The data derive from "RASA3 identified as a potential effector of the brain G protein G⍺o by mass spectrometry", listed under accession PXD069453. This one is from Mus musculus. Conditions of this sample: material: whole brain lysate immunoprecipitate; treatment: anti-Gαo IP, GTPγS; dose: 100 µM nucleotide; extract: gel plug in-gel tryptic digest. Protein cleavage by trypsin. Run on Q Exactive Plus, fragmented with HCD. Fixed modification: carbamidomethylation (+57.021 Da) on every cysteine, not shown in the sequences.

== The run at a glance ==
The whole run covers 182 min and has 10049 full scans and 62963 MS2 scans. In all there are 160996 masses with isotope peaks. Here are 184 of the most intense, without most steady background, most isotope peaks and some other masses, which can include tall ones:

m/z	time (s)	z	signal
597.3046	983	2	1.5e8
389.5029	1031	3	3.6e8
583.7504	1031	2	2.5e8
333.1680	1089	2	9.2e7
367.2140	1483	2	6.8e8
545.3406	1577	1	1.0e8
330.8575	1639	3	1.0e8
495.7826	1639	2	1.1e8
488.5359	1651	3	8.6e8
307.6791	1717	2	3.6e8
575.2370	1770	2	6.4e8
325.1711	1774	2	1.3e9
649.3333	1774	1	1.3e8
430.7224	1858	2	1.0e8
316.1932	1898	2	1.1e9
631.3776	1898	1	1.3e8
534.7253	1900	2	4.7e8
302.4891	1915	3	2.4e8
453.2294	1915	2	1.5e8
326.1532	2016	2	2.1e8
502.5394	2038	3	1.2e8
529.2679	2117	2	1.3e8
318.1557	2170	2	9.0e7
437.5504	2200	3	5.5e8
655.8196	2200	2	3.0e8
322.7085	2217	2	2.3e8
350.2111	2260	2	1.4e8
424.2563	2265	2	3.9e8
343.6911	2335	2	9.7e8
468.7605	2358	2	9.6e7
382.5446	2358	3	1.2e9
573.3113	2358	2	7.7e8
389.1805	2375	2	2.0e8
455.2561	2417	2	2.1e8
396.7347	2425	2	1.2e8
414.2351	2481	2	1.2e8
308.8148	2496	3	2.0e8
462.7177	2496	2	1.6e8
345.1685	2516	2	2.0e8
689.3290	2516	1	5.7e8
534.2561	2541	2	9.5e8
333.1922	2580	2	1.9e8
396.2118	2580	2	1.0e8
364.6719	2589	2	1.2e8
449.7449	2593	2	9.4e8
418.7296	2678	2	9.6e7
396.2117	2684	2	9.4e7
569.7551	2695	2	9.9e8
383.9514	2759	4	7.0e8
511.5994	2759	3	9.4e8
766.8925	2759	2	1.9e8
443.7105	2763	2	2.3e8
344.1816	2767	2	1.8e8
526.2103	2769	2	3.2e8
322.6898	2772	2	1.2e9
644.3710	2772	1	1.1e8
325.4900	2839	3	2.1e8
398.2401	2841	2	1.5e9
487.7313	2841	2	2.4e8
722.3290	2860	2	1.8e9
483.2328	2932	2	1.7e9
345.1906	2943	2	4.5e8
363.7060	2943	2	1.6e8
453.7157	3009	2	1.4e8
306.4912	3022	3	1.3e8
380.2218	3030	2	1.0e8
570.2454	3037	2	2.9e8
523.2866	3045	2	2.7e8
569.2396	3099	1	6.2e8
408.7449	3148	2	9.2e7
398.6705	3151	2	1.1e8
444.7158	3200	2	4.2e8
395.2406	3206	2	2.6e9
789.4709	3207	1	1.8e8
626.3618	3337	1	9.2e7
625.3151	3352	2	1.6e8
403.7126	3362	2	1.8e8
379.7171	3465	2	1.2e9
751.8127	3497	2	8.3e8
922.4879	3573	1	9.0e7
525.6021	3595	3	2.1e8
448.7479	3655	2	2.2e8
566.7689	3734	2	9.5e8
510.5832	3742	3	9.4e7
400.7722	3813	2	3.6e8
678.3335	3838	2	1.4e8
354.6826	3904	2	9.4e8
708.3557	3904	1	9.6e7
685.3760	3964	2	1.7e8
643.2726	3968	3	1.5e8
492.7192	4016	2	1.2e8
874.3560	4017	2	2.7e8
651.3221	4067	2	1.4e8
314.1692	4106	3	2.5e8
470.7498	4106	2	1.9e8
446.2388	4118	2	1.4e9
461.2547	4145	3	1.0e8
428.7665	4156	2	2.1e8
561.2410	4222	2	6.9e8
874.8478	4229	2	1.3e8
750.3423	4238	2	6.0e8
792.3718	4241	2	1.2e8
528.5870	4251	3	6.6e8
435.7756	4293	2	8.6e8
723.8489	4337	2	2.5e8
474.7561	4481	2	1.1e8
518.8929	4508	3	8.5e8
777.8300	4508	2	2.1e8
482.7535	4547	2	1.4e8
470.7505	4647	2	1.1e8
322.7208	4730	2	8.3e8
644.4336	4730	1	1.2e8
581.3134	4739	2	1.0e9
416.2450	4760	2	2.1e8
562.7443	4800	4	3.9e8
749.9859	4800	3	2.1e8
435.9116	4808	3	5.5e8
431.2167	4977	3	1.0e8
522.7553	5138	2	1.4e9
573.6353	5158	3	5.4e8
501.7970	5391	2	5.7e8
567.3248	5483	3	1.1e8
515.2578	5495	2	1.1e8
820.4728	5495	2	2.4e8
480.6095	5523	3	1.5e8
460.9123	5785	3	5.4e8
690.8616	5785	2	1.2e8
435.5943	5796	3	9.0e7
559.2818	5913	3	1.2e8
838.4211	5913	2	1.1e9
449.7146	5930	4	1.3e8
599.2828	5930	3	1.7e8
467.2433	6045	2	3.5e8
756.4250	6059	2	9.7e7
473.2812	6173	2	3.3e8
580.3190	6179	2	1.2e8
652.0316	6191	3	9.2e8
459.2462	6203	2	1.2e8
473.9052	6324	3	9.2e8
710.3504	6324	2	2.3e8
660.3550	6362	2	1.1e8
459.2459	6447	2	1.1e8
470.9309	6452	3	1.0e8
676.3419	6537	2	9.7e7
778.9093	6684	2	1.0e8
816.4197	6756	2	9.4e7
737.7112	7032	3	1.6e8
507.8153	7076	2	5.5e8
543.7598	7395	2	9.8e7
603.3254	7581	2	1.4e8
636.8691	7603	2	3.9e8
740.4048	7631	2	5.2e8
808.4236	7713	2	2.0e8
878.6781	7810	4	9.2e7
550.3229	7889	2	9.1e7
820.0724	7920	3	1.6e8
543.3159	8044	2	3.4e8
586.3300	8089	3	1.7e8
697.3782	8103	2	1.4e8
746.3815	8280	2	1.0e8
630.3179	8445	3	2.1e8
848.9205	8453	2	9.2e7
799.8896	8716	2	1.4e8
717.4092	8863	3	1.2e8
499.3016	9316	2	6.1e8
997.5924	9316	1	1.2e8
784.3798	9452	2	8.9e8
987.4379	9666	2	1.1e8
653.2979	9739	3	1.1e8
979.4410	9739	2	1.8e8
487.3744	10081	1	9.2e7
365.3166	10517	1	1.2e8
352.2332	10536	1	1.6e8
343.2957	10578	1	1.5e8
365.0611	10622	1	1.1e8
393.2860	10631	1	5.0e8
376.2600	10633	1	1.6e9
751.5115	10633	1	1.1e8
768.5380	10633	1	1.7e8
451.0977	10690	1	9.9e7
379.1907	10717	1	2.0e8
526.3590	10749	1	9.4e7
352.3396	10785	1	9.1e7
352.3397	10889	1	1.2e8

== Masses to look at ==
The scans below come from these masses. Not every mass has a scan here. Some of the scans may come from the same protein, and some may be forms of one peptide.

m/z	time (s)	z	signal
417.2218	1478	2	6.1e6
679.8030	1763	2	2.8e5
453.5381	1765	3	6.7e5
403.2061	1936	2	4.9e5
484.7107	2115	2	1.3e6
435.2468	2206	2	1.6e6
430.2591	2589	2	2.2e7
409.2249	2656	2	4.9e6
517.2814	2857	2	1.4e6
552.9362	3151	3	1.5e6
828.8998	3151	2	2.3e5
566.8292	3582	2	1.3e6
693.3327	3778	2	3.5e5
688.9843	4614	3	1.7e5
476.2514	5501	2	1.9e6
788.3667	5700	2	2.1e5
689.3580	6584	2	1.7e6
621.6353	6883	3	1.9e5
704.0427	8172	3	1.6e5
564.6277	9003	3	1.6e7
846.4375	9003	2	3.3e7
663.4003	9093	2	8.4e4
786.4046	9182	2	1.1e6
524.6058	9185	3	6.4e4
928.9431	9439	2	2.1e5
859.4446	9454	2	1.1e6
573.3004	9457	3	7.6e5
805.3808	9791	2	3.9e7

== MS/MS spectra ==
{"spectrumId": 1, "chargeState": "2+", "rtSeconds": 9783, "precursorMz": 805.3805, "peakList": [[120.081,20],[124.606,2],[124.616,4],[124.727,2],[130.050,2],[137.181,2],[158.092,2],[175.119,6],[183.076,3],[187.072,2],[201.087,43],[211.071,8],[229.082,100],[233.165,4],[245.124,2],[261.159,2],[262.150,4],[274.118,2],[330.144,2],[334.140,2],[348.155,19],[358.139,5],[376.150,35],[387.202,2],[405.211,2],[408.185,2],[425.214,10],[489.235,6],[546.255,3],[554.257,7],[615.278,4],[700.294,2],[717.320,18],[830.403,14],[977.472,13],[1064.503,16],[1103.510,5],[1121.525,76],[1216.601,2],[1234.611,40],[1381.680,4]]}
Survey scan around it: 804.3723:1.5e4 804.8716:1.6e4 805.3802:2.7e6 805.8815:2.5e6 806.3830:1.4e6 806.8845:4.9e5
Peak identities:
120.081: imm(F)
158.092: y1-NH3
175.119: y1
187.072: int GE
334.140: int GEF
348.155: a3
358.139: b3-H2O
376.150: b3
489.235: b4
546.255: b5
1064.503: y8
1103.510: y9-H2O
1121.525: y9
1216.601: y10-H2O
1234.611: y10
Candidate: (pyro)-QYTLGEFAREQER
Assignment confidence: unlikely, 25%
Could also be: something else (likely, 75%)
From: Cysteine/serine-rich nuclear protein 3 (Csrnp3, P59055), if the peptide is right

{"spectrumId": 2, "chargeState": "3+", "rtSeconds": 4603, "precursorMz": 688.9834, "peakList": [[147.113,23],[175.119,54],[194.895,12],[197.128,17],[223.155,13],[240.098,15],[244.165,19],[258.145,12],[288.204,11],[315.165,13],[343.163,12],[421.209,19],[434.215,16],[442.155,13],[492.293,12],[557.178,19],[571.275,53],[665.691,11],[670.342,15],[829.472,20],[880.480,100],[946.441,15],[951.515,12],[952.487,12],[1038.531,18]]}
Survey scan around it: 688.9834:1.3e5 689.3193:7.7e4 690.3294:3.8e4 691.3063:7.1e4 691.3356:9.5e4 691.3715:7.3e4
Peak identities:
175.119: y1
258.145: a3
315.165: a4
343.163: b4
434.215: y3
442.155: int PNDD
557.178: int PNDDD
571.275: y4
670.342: y5
880.480: y7
951.515: y8
Candidate: GDIGQPNDDDSAPLVHCVR
Assignment confidence: probable, 90%
From: Huntingtin (Htt, P42859)

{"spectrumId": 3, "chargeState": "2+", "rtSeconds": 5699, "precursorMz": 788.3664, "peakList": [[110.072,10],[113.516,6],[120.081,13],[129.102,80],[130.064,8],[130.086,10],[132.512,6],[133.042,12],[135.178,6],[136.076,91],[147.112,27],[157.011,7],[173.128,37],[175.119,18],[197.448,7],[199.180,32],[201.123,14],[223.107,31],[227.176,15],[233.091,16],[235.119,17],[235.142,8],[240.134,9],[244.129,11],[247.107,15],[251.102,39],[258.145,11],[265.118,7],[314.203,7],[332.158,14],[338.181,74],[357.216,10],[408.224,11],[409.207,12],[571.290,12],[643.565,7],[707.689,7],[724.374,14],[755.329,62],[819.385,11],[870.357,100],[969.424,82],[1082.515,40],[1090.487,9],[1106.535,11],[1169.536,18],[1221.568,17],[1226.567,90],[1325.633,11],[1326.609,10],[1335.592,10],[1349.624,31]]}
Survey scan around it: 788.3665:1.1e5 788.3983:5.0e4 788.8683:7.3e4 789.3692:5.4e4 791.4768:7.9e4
Peak identities:
136.076: imm(Y)
173.128: int SL-CO
175.119: y1
201.123: int SL
223.107: a2
233.091: b2-H2O
240.134: int GSL-H2O
244.129: int SVG
251.102: b2
258.145: int GSL
332.158: b3-H2O
338.181: y2
357.216: int VGSL
755.329: y6
870.357: y7
969.424: y8
1082.515: y9
1169.536: y10
1226.567: y11
1325.633: y12
Candidate: YSVGSLVDSQSDYR
Assignment confidence: confident, 99%
From: Liprin-alpha-2 (Ppfia2, Q8BSS9)

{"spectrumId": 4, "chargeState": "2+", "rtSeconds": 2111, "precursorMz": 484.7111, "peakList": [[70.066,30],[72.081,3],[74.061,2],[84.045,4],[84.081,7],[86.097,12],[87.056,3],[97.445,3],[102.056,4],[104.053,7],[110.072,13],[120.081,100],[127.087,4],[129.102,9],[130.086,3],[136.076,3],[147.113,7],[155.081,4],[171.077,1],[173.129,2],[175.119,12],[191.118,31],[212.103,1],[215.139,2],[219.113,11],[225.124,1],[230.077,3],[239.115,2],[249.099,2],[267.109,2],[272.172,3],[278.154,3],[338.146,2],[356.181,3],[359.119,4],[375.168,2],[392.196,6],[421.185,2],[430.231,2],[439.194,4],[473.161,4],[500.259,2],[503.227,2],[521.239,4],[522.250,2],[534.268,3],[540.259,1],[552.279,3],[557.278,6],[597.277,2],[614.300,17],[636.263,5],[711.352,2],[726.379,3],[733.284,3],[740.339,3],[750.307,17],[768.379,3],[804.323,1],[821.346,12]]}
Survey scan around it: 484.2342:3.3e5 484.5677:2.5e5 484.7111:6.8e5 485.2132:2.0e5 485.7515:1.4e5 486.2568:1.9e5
Peak identities:
84.045: imm(E-H2O)
84.081: imm(K-NH3)
87.056: imm(N)
102.056: imm(E)
104.053: imm(M)
120.081: imm(F)
129.102: y1-H2O
130.086: y1-NH3
147.113: y1
191.118: a2
219.113: b2
230.077: int ND
278.154: y2
359.119: int NDE
375.168: y3-NH3
392.196: y3
473.161: int NDEN
503.227: y4-H2O
521.239: y4
636.263: y5
733.284: y6-NH3
750.307: y6
804.323: y7-NH3
821.346: y7
Candidate: FANDENMK
Assignment confidence: confident, 99%
From: Lysophosphatidylserine lipase ABHD12 (Abhd12, Q99LR1)

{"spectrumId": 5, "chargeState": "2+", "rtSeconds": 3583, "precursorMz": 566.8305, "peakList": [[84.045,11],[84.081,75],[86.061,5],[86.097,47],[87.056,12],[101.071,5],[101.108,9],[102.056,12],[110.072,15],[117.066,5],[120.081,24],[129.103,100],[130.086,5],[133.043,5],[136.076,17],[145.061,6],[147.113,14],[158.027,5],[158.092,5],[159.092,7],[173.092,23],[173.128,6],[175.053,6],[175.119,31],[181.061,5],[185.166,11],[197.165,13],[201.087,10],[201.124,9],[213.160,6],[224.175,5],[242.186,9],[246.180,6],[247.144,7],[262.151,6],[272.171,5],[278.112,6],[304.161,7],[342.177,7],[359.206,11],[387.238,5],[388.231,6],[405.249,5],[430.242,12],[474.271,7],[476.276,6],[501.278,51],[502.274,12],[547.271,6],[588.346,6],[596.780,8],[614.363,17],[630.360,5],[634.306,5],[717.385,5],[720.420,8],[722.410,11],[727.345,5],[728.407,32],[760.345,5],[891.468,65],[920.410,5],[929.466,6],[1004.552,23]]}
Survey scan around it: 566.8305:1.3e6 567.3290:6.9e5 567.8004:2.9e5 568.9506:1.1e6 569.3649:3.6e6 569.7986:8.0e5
Peak identities:
84.081: imm(K-NH3)
86.097: imm(L/I)
87.056: imm(N)
101.108: a1
136.076: imm(Y)
158.092: y1-NH3
175.119: y1
224.175: b2-H2O
242.186: b2
262.151: y2
278.112: int YN
342.177: y3-NH3
359.206: y3
387.238: b3-H2O
405.249: b3
430.242: y4
501.278: y5
614.363: y6
728.407: y7
891.468: y8
1004.552: y9
Candidate: KLYNIAAPSR
Assignment confidence: probable, 90%
From: Lysophosphatidylserine lipase ABHD12 (Abhd12, Q99LR1)

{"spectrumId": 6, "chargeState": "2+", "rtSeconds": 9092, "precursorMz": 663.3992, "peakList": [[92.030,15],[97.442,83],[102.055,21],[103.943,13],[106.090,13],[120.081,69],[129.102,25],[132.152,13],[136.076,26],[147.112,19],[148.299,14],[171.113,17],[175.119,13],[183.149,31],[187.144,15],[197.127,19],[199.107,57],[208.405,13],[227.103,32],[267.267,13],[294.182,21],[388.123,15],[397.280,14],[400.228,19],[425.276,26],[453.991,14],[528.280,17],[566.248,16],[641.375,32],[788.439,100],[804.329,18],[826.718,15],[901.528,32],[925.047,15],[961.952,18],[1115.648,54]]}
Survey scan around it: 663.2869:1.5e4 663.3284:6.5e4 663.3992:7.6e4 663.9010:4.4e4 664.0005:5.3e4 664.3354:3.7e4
Peak identities:
120.081: imm(F)
171.113: int PT-CO
175.119: y1
183.149: a2
199.107: int PT
294.182: b3-H2O
397.280: a4
400.228: y3
425.276: b4
528.280: y4
641.375: y5
788.439: y6
901.528: y7
1115.648: y9
Candidate: LPTLLFLQQPR
Assignment confidence: confident, 99%
From: Neuronal acetylcholine receptor subunit beta-2 (Chrnb2, Q9ERK7)

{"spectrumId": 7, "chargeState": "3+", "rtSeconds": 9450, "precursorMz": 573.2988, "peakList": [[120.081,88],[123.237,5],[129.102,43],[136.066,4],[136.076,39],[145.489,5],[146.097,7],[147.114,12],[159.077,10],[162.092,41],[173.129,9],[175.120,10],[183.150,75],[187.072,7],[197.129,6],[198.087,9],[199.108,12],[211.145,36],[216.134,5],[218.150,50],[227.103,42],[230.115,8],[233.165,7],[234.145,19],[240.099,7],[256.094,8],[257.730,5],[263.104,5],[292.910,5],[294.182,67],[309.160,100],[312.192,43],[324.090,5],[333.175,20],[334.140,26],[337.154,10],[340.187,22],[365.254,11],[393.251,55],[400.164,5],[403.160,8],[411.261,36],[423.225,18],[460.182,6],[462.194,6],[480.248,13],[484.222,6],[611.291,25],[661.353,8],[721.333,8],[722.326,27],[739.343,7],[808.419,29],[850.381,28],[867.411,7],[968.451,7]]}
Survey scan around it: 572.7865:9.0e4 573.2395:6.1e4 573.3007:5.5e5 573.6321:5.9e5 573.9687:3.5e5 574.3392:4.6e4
Peak identities:
120.081: imm(F)
129.102: y1-H2O
147.114: y1
159.077: int DA-CO
183.150: a2
187.072: int DA
197.129: int VP
199.108: int PE-CO
211.145: b2
218.150: y2
227.103: int PE
230.115: int TQ
263.104: int FD
294.182: b3-H2O
312.192: b3
333.175: y3
334.140: int FDA
340.187: int PEL
393.251: b4-H2O
411.261: b4
480.248: y4
611.291: y5
721.333: y6-H2O
722.326: y6-NH3
739.343: y6
850.381: y7-NH3
867.411: y7
968.451: y8
Candidate: (+26)-ALTVPELTQQMFDAK
Assignment confidence: probable, 90%
From: Tubulin beta-4B chain (Tubb4b, P68372) (or a close relative)

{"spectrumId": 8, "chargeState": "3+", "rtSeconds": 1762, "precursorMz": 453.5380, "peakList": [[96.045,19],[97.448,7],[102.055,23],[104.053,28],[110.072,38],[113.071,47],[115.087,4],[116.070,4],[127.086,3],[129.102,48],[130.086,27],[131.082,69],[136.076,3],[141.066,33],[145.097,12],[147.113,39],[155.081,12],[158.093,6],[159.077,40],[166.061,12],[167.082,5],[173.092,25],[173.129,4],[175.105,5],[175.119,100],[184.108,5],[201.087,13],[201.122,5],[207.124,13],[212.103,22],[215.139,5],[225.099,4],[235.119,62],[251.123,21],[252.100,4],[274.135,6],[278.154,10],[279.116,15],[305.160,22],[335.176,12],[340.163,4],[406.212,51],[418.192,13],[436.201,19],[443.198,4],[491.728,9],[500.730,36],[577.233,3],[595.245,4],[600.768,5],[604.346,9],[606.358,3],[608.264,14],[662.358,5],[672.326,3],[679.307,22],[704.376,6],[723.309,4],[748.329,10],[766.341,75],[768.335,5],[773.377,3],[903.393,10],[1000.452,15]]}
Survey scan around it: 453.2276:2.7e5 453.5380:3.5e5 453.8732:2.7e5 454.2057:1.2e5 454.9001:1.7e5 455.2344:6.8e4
Peak identities:
102.055: imm(E)
104.053: imm(M)
110.072: imm(H)
129.102: y1-H2O
130.086: y1-NH3
131.082: a2
141.066: b2-H2O
145.097: int TA-CO
147.113: y1
155.081: int TA-H2O
159.077: b2
173.092: int TA
201.087: int AE
207.124: int PH-CO
212.103: b3-H2O
225.099: int HS
235.119: int PH
278.154: y2
335.176: y3
406.212: y4
443.198: y9-H2O(2+)
491.728: y10-H2O(2+)
500.730: y10(2+)
595.245: int PHSASD
600.768: y12(2+)
608.264: y6
679.307: y7
748.329: y8-H2O
766.341: y8
903.393: y9
1000.452: y10
Candidate: GTAEPHSASDAGMK
Assignment confidence: confident, 99%
From: Lysophosphatidylserine lipase ABHD12 (Abhd12, Q99LR1)

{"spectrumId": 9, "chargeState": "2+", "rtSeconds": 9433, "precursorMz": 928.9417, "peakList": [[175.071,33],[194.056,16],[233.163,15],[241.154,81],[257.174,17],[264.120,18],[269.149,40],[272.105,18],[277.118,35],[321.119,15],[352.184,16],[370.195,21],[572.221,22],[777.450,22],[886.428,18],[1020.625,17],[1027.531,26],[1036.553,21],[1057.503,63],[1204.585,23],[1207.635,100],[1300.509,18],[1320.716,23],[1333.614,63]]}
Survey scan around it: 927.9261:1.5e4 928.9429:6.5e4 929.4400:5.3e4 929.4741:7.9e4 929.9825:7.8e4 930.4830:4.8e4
Peak identities:
175.071: int SS
241.154: a2
264.120: y3
269.149: b2
277.118: int FE
352.184: b3-H2O
370.195: b3
1057.503: b9
1204.585: b10
1333.614: b11
Candidate: (+26)-ELTEEKETAFEFLSSA
Assignment confidence: possible, 40%
Could also be: something else (possible, 60%)
From: Malate dehydrogenase, cytoplasmic (Mdh1, P14152), if the peptide is right

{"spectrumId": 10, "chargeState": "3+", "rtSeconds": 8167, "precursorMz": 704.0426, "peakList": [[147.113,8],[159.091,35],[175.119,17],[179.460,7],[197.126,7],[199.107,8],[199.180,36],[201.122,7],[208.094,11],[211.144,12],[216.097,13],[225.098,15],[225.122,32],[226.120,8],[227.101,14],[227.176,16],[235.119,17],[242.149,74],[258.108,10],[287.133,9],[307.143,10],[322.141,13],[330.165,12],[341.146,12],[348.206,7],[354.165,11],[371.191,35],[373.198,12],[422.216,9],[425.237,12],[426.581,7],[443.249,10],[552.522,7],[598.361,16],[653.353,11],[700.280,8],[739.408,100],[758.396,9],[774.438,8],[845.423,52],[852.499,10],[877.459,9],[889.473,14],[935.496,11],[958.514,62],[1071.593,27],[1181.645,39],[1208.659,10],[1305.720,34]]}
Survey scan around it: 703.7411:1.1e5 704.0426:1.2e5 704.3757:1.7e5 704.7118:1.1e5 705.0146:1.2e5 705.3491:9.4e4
Peak identities:
175.119: y1
197.126: int PV
199.180: int LL-CO
201.122: int LS
225.122: b2-NH3
227.176: int LL
235.119: int PH
242.149: b2
258.108: int QE
322.141: int SFS
330.165: int ELS
354.165: b3-NH3
371.191: b3
598.361: y5
653.353: y11(2+)
758.396: y6
845.423: y7
958.514: y8
1071.593: y9
1208.659: y10
1305.720: y11
Candidate: IQELSFSPHLLSCPVINR
Assignment confidence: confident, 99%
From: Huntingtin (Htt, P42859)

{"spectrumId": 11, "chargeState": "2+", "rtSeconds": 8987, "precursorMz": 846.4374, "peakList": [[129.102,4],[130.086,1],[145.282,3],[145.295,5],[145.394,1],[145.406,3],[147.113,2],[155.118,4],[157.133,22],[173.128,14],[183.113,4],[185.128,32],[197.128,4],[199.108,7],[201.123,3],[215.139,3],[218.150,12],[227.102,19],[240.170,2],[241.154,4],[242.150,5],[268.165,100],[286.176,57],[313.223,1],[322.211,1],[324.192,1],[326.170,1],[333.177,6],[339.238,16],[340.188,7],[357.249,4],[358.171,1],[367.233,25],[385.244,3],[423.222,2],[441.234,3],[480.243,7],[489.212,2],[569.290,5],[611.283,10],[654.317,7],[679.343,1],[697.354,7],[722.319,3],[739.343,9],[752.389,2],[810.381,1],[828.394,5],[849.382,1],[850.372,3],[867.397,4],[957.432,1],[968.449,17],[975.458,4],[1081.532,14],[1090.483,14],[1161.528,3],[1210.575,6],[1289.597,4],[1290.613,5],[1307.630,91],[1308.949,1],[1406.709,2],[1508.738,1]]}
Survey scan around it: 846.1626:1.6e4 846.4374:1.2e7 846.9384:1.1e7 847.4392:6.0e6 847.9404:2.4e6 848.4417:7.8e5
Relative to scan 7, this peptide measures about 26.01 Da lighter. Recurring here: scan 7's y1, y2, y3, y4, y5, y6, y7 and y8. Moved by the same mass: that scan's b2 to 185.128, b3 to 286.176, b4 to 385.244.
Peak identities:
129.102: y1-H2O
130.086: y1-NH3
147.113: y1
157.133: a2
185.128: b2
197.128: int VP
199.108: int PE-CO
201.123: y2-NH3
215.139: int LT
218.150: y2
227.102: int PE
268.165: b3-H2O
286.176: b3
326.170: int VPE
333.177: y3
340.188: int PEL
357.249: a4
358.171: int TQQ
367.233: b4-H2O
385.244: b4
441.234: int PELT
480.243: y4
489.212: int TQQM
569.290: int PELTQ
611.283: y5
654.317: y11(2+)
697.354: int PELTQQ
722.319: y6-NH3
739.343: y6
850.372: y7-NH3
867.397: y7
968.449: y8
1081.532: y9
1210.575: y10
1307.630: y11
Candidate: ALTVPELTQQMFDAK
Assignment confidence: confident, 99%
From: Tubulin beta-4B chain (Tubb4b, P68372) (or a close relative)

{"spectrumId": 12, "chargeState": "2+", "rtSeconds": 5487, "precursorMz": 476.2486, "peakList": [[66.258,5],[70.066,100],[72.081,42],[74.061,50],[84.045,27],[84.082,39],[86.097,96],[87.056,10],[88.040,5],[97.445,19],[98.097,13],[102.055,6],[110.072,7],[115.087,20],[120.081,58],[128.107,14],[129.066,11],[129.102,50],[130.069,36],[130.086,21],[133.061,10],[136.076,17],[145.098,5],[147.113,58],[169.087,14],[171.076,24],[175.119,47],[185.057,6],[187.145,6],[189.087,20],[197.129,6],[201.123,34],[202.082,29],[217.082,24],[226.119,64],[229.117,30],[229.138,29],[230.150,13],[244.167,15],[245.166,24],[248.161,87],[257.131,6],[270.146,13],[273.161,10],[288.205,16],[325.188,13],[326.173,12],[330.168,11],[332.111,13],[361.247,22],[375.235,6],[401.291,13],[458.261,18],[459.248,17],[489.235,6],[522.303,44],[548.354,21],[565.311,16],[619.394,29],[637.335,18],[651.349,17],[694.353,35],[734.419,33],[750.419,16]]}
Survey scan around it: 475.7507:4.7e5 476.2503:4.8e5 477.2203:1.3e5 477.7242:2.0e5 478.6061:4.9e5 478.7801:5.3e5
Peak identities:
86.097: imm(L/I)
87.056: imm(N)
88.040: imm(D)
120.081: imm(F)
175.119: y1
185.057: b2-NH3
202.082: b2
288.205: y2
375.235: y3
522.303: y4
637.335: y5
750.419: y6
Candidate: SNLDFSIR
Assignment confidence: confident, 99%
From: a variant or close relative of Tyrosine-protein phosphatase non-receptor type substrate 1 (Sirpa, P97797)

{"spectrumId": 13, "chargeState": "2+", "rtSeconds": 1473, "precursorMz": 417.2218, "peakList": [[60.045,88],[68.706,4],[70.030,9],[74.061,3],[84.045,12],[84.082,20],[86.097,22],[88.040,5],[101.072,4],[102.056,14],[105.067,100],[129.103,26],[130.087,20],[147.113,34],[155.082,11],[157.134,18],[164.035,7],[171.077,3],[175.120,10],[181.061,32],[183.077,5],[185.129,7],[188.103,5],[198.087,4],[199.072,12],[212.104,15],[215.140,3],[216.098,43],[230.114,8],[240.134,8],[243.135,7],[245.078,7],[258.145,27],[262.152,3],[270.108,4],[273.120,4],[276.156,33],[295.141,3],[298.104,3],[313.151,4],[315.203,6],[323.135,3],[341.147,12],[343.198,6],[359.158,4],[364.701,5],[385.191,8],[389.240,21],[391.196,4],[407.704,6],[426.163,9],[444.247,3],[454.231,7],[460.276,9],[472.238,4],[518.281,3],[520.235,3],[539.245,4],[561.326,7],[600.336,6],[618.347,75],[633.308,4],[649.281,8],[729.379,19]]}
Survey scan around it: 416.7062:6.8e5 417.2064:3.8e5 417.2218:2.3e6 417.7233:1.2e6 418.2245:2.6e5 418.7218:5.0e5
Peak identities:
60.045: a1
74.061: imm(T)
84.045: imm(E-H2O)
84.082: imm(K-NH3)
86.097: imm(L/I)
101.072: imm(Q)
102.056: imm(E)
129.103: y1-H2O
130.087: y1-NH3
147.113: y1
157.134: int AL-CO
185.129: int AL
188.103: a2
198.087: b2-H2O
199.072: b2-NH3
212.104: int GTA-H2O
215.140: int LE-CO
216.098: b2
230.114: int GTA
243.135: int LE
258.145: y2-H2O
273.120: b3
276.156: y2
343.198: int GTAL
364.701: y7-H2O(2+)
389.240: y3
460.276: y4
561.326: y5
600.336: y6-H2O
618.347: y6
729.379: y7-NH3
Candidate: SQGTALEK
Assignment confidence: confident, 99%
From: Malate dehydrogenase, cytoplasmic (Mdh1, P14152)

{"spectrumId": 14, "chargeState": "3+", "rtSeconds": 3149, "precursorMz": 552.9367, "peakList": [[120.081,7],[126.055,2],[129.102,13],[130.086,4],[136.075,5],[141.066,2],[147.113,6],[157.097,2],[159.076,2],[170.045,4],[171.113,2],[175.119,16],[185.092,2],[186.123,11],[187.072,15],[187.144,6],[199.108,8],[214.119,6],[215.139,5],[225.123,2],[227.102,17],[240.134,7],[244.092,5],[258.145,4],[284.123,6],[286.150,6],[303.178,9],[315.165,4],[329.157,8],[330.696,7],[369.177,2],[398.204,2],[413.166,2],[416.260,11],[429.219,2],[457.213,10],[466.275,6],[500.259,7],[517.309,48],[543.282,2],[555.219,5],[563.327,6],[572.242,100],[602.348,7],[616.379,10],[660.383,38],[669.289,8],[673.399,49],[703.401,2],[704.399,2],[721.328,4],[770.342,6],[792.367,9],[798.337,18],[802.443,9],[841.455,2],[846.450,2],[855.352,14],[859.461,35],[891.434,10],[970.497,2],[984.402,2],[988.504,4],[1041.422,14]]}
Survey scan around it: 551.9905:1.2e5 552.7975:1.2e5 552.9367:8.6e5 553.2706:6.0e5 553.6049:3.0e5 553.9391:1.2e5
Peak identities:
129.102: int GV-CO
157.097: int GV
159.076: int AD-CO
175.119: y1
187.072: int AD
187.144: int TL-CO
199.108: int PE-CO
215.139: int TL
227.102: int PE
240.134: int GVT-H2O
244.092: int DGA
258.145: int GVT
284.123: int ADP
286.150: y2-NH3
303.178: y2
329.157: b3
413.166: int ADPE
416.260: y3
429.219: a5
457.213: b5
517.309: y4
543.282: y10(2+)
555.219: b6-NH3
572.242: b6
616.379: y5
669.289: b7
673.399: y6
770.342: a8
798.337: b8
802.443: y7
841.455: y8-H2O
855.352: b9
859.461: y8
970.497: y9-H2O
984.402: b10
988.504: y9
1041.422: b11
Candidate: RGDGADPEGEGVTLQR
Assignment confidence: confident, 99%
From: Large neutral amino acids transporter small subunit 1 (Slc7a5, Q9Z127)

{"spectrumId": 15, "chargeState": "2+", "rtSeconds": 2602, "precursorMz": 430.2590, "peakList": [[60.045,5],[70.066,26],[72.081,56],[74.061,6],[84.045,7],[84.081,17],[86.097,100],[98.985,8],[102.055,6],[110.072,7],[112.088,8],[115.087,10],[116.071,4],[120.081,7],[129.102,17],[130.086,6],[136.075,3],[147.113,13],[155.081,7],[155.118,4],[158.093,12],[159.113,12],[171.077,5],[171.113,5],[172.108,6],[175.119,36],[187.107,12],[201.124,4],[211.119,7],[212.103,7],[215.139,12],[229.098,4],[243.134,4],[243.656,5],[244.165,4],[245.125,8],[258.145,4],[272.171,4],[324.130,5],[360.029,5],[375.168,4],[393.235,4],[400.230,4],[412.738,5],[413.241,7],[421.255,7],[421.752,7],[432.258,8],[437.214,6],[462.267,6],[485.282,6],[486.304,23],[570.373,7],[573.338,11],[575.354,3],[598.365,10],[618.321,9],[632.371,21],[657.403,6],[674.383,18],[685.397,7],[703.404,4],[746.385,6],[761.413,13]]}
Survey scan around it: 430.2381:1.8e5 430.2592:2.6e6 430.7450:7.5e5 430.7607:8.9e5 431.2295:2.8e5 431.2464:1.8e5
Peak identities: -
Candidate: no reliable match

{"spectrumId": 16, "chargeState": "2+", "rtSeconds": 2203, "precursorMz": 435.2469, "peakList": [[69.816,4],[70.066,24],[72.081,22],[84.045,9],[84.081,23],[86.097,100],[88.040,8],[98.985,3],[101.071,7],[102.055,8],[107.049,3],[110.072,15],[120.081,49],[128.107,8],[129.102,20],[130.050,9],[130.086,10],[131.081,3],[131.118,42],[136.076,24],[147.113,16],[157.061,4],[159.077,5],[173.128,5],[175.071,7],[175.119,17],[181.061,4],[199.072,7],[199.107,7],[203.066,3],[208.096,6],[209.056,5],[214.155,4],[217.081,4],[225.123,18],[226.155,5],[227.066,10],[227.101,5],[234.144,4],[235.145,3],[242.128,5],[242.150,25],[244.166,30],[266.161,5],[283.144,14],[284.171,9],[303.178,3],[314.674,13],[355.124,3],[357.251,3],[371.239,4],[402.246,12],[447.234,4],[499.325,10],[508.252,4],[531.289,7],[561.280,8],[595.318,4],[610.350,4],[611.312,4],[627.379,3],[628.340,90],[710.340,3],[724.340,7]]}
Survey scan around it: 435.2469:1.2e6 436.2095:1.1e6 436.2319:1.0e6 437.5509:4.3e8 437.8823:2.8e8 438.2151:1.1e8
Peak identities:
70.066: imm(P)
72.081: imm(V)
84.045: imm(E-H2O)
86.097: imm(L/I)
101.071: imm(Q)
102.055: imm(E)
175.119: y1
199.107: int PE-CO
214.155: a2
225.123: b2-NH3
227.101: int PE
242.150: b2
303.178: y2
314.674: y5(2+)
402.246: y3
531.289: y4
611.312: y5-NH3
628.340: y5
Candidate: LQPEVQR
Assignment confidence: likely, 80%
Could also be: something else (unlikely, 20%)
From: TBC1 domain family member 24 (Tbc1d24, Q3UUG6), if the peptide is right

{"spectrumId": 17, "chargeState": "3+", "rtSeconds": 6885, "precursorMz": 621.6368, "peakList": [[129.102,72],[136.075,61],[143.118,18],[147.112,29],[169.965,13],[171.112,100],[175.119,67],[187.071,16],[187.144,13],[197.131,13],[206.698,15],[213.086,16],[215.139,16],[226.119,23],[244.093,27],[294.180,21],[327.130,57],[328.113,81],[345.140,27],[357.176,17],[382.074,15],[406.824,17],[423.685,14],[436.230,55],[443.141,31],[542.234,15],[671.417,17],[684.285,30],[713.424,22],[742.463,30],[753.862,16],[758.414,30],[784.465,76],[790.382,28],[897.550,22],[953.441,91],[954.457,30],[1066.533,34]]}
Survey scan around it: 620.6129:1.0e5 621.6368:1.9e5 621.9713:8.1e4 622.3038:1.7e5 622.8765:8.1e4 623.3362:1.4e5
Peak identities:
129.102: y1-H2O
136.075: imm(Y)
143.118: a2
147.112: y1
171.112: b2
244.093: int GAD
294.180: y2
328.113: int DPD
357.176: b4
443.141: int DPDD
684.285: b7
753.862: y13(2+)
953.441: y8
1066.533: y9
Candidate: IGADPDDILGSNHTYFK
Assignment confidence: probable, 90%
From: Voltage-gated potassium channel KCNC3 (Kcnc3, Q63959)

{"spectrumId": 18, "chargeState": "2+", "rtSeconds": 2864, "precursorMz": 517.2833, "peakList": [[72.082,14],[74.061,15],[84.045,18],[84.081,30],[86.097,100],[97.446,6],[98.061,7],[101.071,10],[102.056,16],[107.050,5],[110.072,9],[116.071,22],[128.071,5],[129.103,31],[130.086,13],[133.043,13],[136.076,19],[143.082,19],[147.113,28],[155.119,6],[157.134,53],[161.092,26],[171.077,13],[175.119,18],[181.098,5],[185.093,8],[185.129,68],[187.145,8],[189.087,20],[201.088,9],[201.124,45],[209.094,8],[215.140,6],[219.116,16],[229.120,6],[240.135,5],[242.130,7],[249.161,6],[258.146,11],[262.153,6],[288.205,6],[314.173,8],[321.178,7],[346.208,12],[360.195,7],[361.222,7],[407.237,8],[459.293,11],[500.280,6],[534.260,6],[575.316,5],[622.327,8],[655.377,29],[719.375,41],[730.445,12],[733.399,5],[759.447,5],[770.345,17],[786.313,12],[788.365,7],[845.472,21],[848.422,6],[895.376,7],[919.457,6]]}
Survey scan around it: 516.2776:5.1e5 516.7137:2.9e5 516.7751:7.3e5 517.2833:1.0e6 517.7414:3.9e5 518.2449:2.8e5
Peak identities:
74.061: imm(T)
84.045: imm(Q-NH3)
84.081: imm(K-NH3)
86.097: imm(L/I)
101.071: imm(Q)
129.103: y1-H2O
130.086: y1-NH3
147.113: y1
161.092: a2
171.077: b2-H2O
189.087: b2
258.146: y2-NH3
346.208: y3
459.293: y4
730.445: y7
845.472: y8
Candidate: STDGTILAQK
Assignment confidence: probable, 90%
From: Metabotropic glycine receptor (Gpr158, Q8C419)

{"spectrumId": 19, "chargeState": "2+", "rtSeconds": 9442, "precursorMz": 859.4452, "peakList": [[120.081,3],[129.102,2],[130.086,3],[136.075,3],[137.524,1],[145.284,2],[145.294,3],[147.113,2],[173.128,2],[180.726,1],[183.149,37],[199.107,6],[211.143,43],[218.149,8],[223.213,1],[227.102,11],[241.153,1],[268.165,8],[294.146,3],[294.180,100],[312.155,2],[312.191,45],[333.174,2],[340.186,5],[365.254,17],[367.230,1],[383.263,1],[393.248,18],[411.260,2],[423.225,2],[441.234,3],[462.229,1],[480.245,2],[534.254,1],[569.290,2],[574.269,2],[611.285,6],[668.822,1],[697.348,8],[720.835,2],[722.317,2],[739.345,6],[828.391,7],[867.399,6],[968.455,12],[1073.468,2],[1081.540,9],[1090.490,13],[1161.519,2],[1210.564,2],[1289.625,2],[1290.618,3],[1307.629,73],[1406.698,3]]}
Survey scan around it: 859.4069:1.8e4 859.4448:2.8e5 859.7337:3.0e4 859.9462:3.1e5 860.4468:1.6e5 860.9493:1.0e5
The same neutral mass as scan 7, at another charge and at about the same time. Recurring here: that scan's y1, y2, y3, y4, y5, y6, y7 and y8.
Peak identities:
120.081: imm(F)
129.102: y1-H2O
130.086: y1-NH3
147.113: y1
183.149: a2
199.107: int PE-CO
211.143: b2
218.149: y2
227.102: int PE
294.180: b3-H2O
312.191: b3
333.174: y3
340.186: int PEL
383.263: a4
393.248: b4-H2O
411.260: b4
441.234: int PELT
462.229: y4-H2O
480.245: y4
569.290: int PELTQ
611.285: y5
697.348: int PELTQQ
722.317: y6-NH3
739.345: y6
867.399: y7
968.455: y8
1081.540: y9
1210.564: y10
1289.625: y11-H2O
1290.618: y11-NH3
1307.629: y11
1406.698: y12
Candidate: (+26)-ALTVPELTQQMFDAK
Assignment confidence: probable, 90%
From: Tubulin beta-4B chain (Tubb4b, P68372) (or a close relative)

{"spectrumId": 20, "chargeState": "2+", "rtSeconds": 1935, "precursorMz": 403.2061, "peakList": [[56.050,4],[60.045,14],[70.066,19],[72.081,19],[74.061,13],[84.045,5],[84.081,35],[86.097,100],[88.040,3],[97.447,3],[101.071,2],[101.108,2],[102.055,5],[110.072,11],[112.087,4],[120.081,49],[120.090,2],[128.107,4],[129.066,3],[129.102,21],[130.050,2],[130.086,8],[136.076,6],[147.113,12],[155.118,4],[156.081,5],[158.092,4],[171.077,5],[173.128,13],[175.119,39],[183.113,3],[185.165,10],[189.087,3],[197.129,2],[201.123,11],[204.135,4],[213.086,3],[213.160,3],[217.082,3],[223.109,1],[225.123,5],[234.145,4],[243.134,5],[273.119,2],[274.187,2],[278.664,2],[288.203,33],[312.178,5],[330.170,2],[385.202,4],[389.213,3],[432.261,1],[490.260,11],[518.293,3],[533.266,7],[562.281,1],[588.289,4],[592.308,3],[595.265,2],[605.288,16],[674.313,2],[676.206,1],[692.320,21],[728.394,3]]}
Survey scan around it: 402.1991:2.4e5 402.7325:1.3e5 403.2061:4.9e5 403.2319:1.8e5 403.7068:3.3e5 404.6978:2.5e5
Peak identities:
60.045: imm(S)
72.081: imm(V)
74.061: imm(T)
86.097: imm(L/I)
88.040: imm(D)
112.087: imm(R-NH3)
158.092: y1-NH3
173.128: a2
175.119: y1
183.113: b2-H2O
189.087: int DT-CO
201.123: b2
217.082: int DT
273.119: y2-NH3
389.213: y3
490.260: y4
605.288: y5
674.313: y6-H2O
692.320: y6
Candidate: LSDTVDR
Assignment confidence: probable, 95%
From: Liprin-alpha-2 (Ppfia2, Q8BSS9)

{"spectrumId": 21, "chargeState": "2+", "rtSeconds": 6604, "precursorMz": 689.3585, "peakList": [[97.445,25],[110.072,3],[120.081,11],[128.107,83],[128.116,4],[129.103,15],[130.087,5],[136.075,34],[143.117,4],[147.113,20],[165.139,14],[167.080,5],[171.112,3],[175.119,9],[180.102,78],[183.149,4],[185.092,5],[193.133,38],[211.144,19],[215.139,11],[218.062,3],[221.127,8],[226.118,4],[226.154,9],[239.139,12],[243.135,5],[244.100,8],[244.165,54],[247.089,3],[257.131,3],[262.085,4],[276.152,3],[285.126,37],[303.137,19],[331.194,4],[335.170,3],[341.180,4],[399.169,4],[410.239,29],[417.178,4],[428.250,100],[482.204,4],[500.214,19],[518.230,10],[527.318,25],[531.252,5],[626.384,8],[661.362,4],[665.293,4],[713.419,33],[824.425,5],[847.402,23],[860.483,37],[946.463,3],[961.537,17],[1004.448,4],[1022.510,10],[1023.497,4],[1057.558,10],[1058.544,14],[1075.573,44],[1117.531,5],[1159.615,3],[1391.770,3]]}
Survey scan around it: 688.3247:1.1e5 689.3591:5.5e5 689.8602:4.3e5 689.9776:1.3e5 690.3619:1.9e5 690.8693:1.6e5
Peak identities:
120.081: imm(F)
128.107: a1
129.103: y1-H2O
130.087: y1-NH3
147.113: y1
167.080: int PS-H2O
185.092: int PS
226.154: y2-H2O
239.139: b2-CH4SO
244.165: y2
262.085: int M(ox)N
285.126: b2-H2O
303.137: b2
331.194: y3
399.169: b3-H2O
410.239: y4-H2O
417.178: b3
428.250: y4
500.214: b4-H2O
518.230: b4
527.318: y5
626.384: y6
665.293: b5
713.419: y7
860.483: y8
961.537: y9
1057.558: y10-H2O
1058.544: y10-NH3
1075.573: y10
1117.531: b10-NH3
Candidate: (ac)-IM(ox)NTFSVVPSPK
Assignment confidence: probable, 85%
Could also be: something else (unlikely, 15%)
From: Tubulin beta-4B chain (Tubb4b, P68372) (or a close relative)

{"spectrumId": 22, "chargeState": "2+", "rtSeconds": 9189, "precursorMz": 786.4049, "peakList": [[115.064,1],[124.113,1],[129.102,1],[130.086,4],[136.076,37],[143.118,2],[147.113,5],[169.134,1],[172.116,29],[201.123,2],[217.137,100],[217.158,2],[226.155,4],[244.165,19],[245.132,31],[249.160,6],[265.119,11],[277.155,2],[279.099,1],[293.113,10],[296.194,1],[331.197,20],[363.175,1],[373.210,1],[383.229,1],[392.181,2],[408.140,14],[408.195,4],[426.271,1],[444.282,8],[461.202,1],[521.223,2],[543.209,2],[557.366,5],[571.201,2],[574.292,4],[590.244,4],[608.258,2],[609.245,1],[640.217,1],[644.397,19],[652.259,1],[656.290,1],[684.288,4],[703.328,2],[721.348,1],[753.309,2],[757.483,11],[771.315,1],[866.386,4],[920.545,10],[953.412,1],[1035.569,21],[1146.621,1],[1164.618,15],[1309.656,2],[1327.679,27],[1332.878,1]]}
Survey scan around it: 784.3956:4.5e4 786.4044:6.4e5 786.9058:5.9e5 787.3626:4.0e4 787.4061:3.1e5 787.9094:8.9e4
Peak identities:
129.102: y1-H2O
130.086: y1-NH3
136.076: imm(Y)
147.113: y1
201.123: int IS
217.137: a2
226.155: y2-H2O
244.165: y2
245.132: b2
249.160: int IY-CO
265.119: int YE-CO
277.155: int IY
279.099: int DY
293.113: int YE
331.197: y3
392.181: int DYI
408.140: int YED
408.195: b3
426.271: y4-H2O
444.282: y4
521.223: int IYED
557.366: y5
571.201: int YEDY
574.292: y10-NH3(2+)
644.397: y6
652.259: b5
757.483: y7
920.545: y8
1035.569: y9
1164.618: y10
1309.656: y11-H2O
1327.679: y11
Candidate: MIYEDYISILSPK
Assignment confidence: confident, 99%
From: Regulator of G-protein signaling 17 (Rgs17, Q9QZB0)

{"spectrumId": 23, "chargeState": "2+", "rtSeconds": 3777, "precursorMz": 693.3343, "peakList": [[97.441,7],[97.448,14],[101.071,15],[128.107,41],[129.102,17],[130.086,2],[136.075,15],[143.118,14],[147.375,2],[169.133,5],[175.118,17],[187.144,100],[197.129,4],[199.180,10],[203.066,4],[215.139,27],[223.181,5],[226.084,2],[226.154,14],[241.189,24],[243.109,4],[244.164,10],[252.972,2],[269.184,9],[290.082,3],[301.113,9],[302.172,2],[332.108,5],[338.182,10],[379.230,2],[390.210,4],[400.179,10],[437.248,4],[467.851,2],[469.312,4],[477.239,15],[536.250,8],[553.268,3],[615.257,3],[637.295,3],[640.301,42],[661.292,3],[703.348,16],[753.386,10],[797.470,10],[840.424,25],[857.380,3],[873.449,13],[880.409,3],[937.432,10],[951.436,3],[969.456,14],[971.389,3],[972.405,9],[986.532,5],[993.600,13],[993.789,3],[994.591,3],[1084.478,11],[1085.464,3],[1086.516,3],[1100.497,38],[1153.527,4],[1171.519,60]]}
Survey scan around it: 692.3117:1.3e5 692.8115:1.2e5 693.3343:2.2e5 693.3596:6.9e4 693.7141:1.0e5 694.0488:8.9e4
Peak identities:
101.071: imm(Q)
136.075: imm(Y)
175.118: y1
187.144: a2
197.129: b2-H2O
203.066: int SD
215.139: b2
302.172: b3
332.108: int SDE
390.210: y3
477.239: y4
615.257: b6-H2O
640.301: y5
753.386: y6
840.424: y7
969.456: y8
1084.478: y9
1171.519: y10
Candidate: TLSDESIYSSQR
Assignment confidence: confident, 99%
From: Signal-induced proliferation-associated 1-like protein 1 (Sipa1l1, Q8C0T5)

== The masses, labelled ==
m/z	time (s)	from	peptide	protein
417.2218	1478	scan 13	SQGTALEK	Mdh1
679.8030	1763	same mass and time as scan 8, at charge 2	GTAEPHSASDAGMK	Abhd12
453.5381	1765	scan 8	GTAEPHSASDAGMK	Abhd12
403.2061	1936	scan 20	LSDTVDR	Ppfia2
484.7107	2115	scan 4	FANDENMK	Abhd12
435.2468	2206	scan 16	LQPEVQR (uncertain)	Tbc1d24, if the peptide is right
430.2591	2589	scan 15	unlabelled	-
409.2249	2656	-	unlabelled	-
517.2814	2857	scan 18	STDGTILAQK	Gpr158
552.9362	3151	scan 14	RGDGADPEGEGVTLQR	Slc7a5
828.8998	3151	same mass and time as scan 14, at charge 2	RGDGADPEGEGVTLQR	Slc7a5
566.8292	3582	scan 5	KLYNIAAPSR	Abhd12
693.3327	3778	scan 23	TLSDESIYSSQR	Sipa1l1
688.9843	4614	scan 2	GDIGQPNDDDSAPLVHCVR	Htt
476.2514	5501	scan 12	SNLDFSIR	a variant or close relative of Sirpa
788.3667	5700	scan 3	YSVGSLVDSQSDYR	Ppfia2
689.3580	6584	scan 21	(ac)-IM(ox)NTFSVVPSPK	Tubb4b (or a close relative)
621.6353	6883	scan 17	IGADPDDILGSNHTYFK	Kcnc3
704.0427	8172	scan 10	IQELSFSPHLLSCPVINR	Htt
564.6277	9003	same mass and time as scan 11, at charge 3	ALTVPELTQQMFDAK	Tubb4b (or a close relative)
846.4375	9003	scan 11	ALTVPELTQQMFDAK	Tubb4b (or a close relative)
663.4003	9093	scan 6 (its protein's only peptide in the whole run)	LPTLLFLQQPR	Chrnb2 (rests on one peptide)
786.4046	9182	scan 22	MIYEDYISILSPK	Rgs17
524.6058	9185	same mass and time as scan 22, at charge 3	MIYEDYISILSPK	Rgs17
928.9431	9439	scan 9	(+26)-ELTEEKETAFEFLSSA (only a guess)	Mdh1, if the peptide is right
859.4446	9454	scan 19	(+26)-ALTVPELTQQMFDAK	Tubb4b (or a close relative)
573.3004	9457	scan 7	(+26)-ALTVPELTQQMFDAK	Tubb4b (or a close relative)
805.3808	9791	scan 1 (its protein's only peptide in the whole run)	(pyro)-QYTLGEFAREQER (only a guess)	Csrnp3, if the peptide is right (rests on one peptide)

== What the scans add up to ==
- Scans 2 and 10: 2 peptides of Huntingtin (Htt, P42859). These scans cover residues 648-666 and 1676-1693 of its 3119 residues.
- Scans 3 and 20: 2 peptides of Liprin-alpha-2 (Ppfia2, Q8BSS9). These scans cover residues 465-471 and 557-570 of its 1257 residues.
- Scans 4, 5 and 8: 3 peptides of Lysophosphatidylserine lipase ABHD12 (Abhd12, Q99LR1). These scans cover residues 46-59, 312-319 and 343-352 of its 398 residues.
- Scans 7, 11, 19 and 21: 2 peptides of Tubulin beta-4B chain (Tubb4b, P68372). These scans cover residues 163-174 and 283-297 of its 445 residues. Each could also come from a close relative.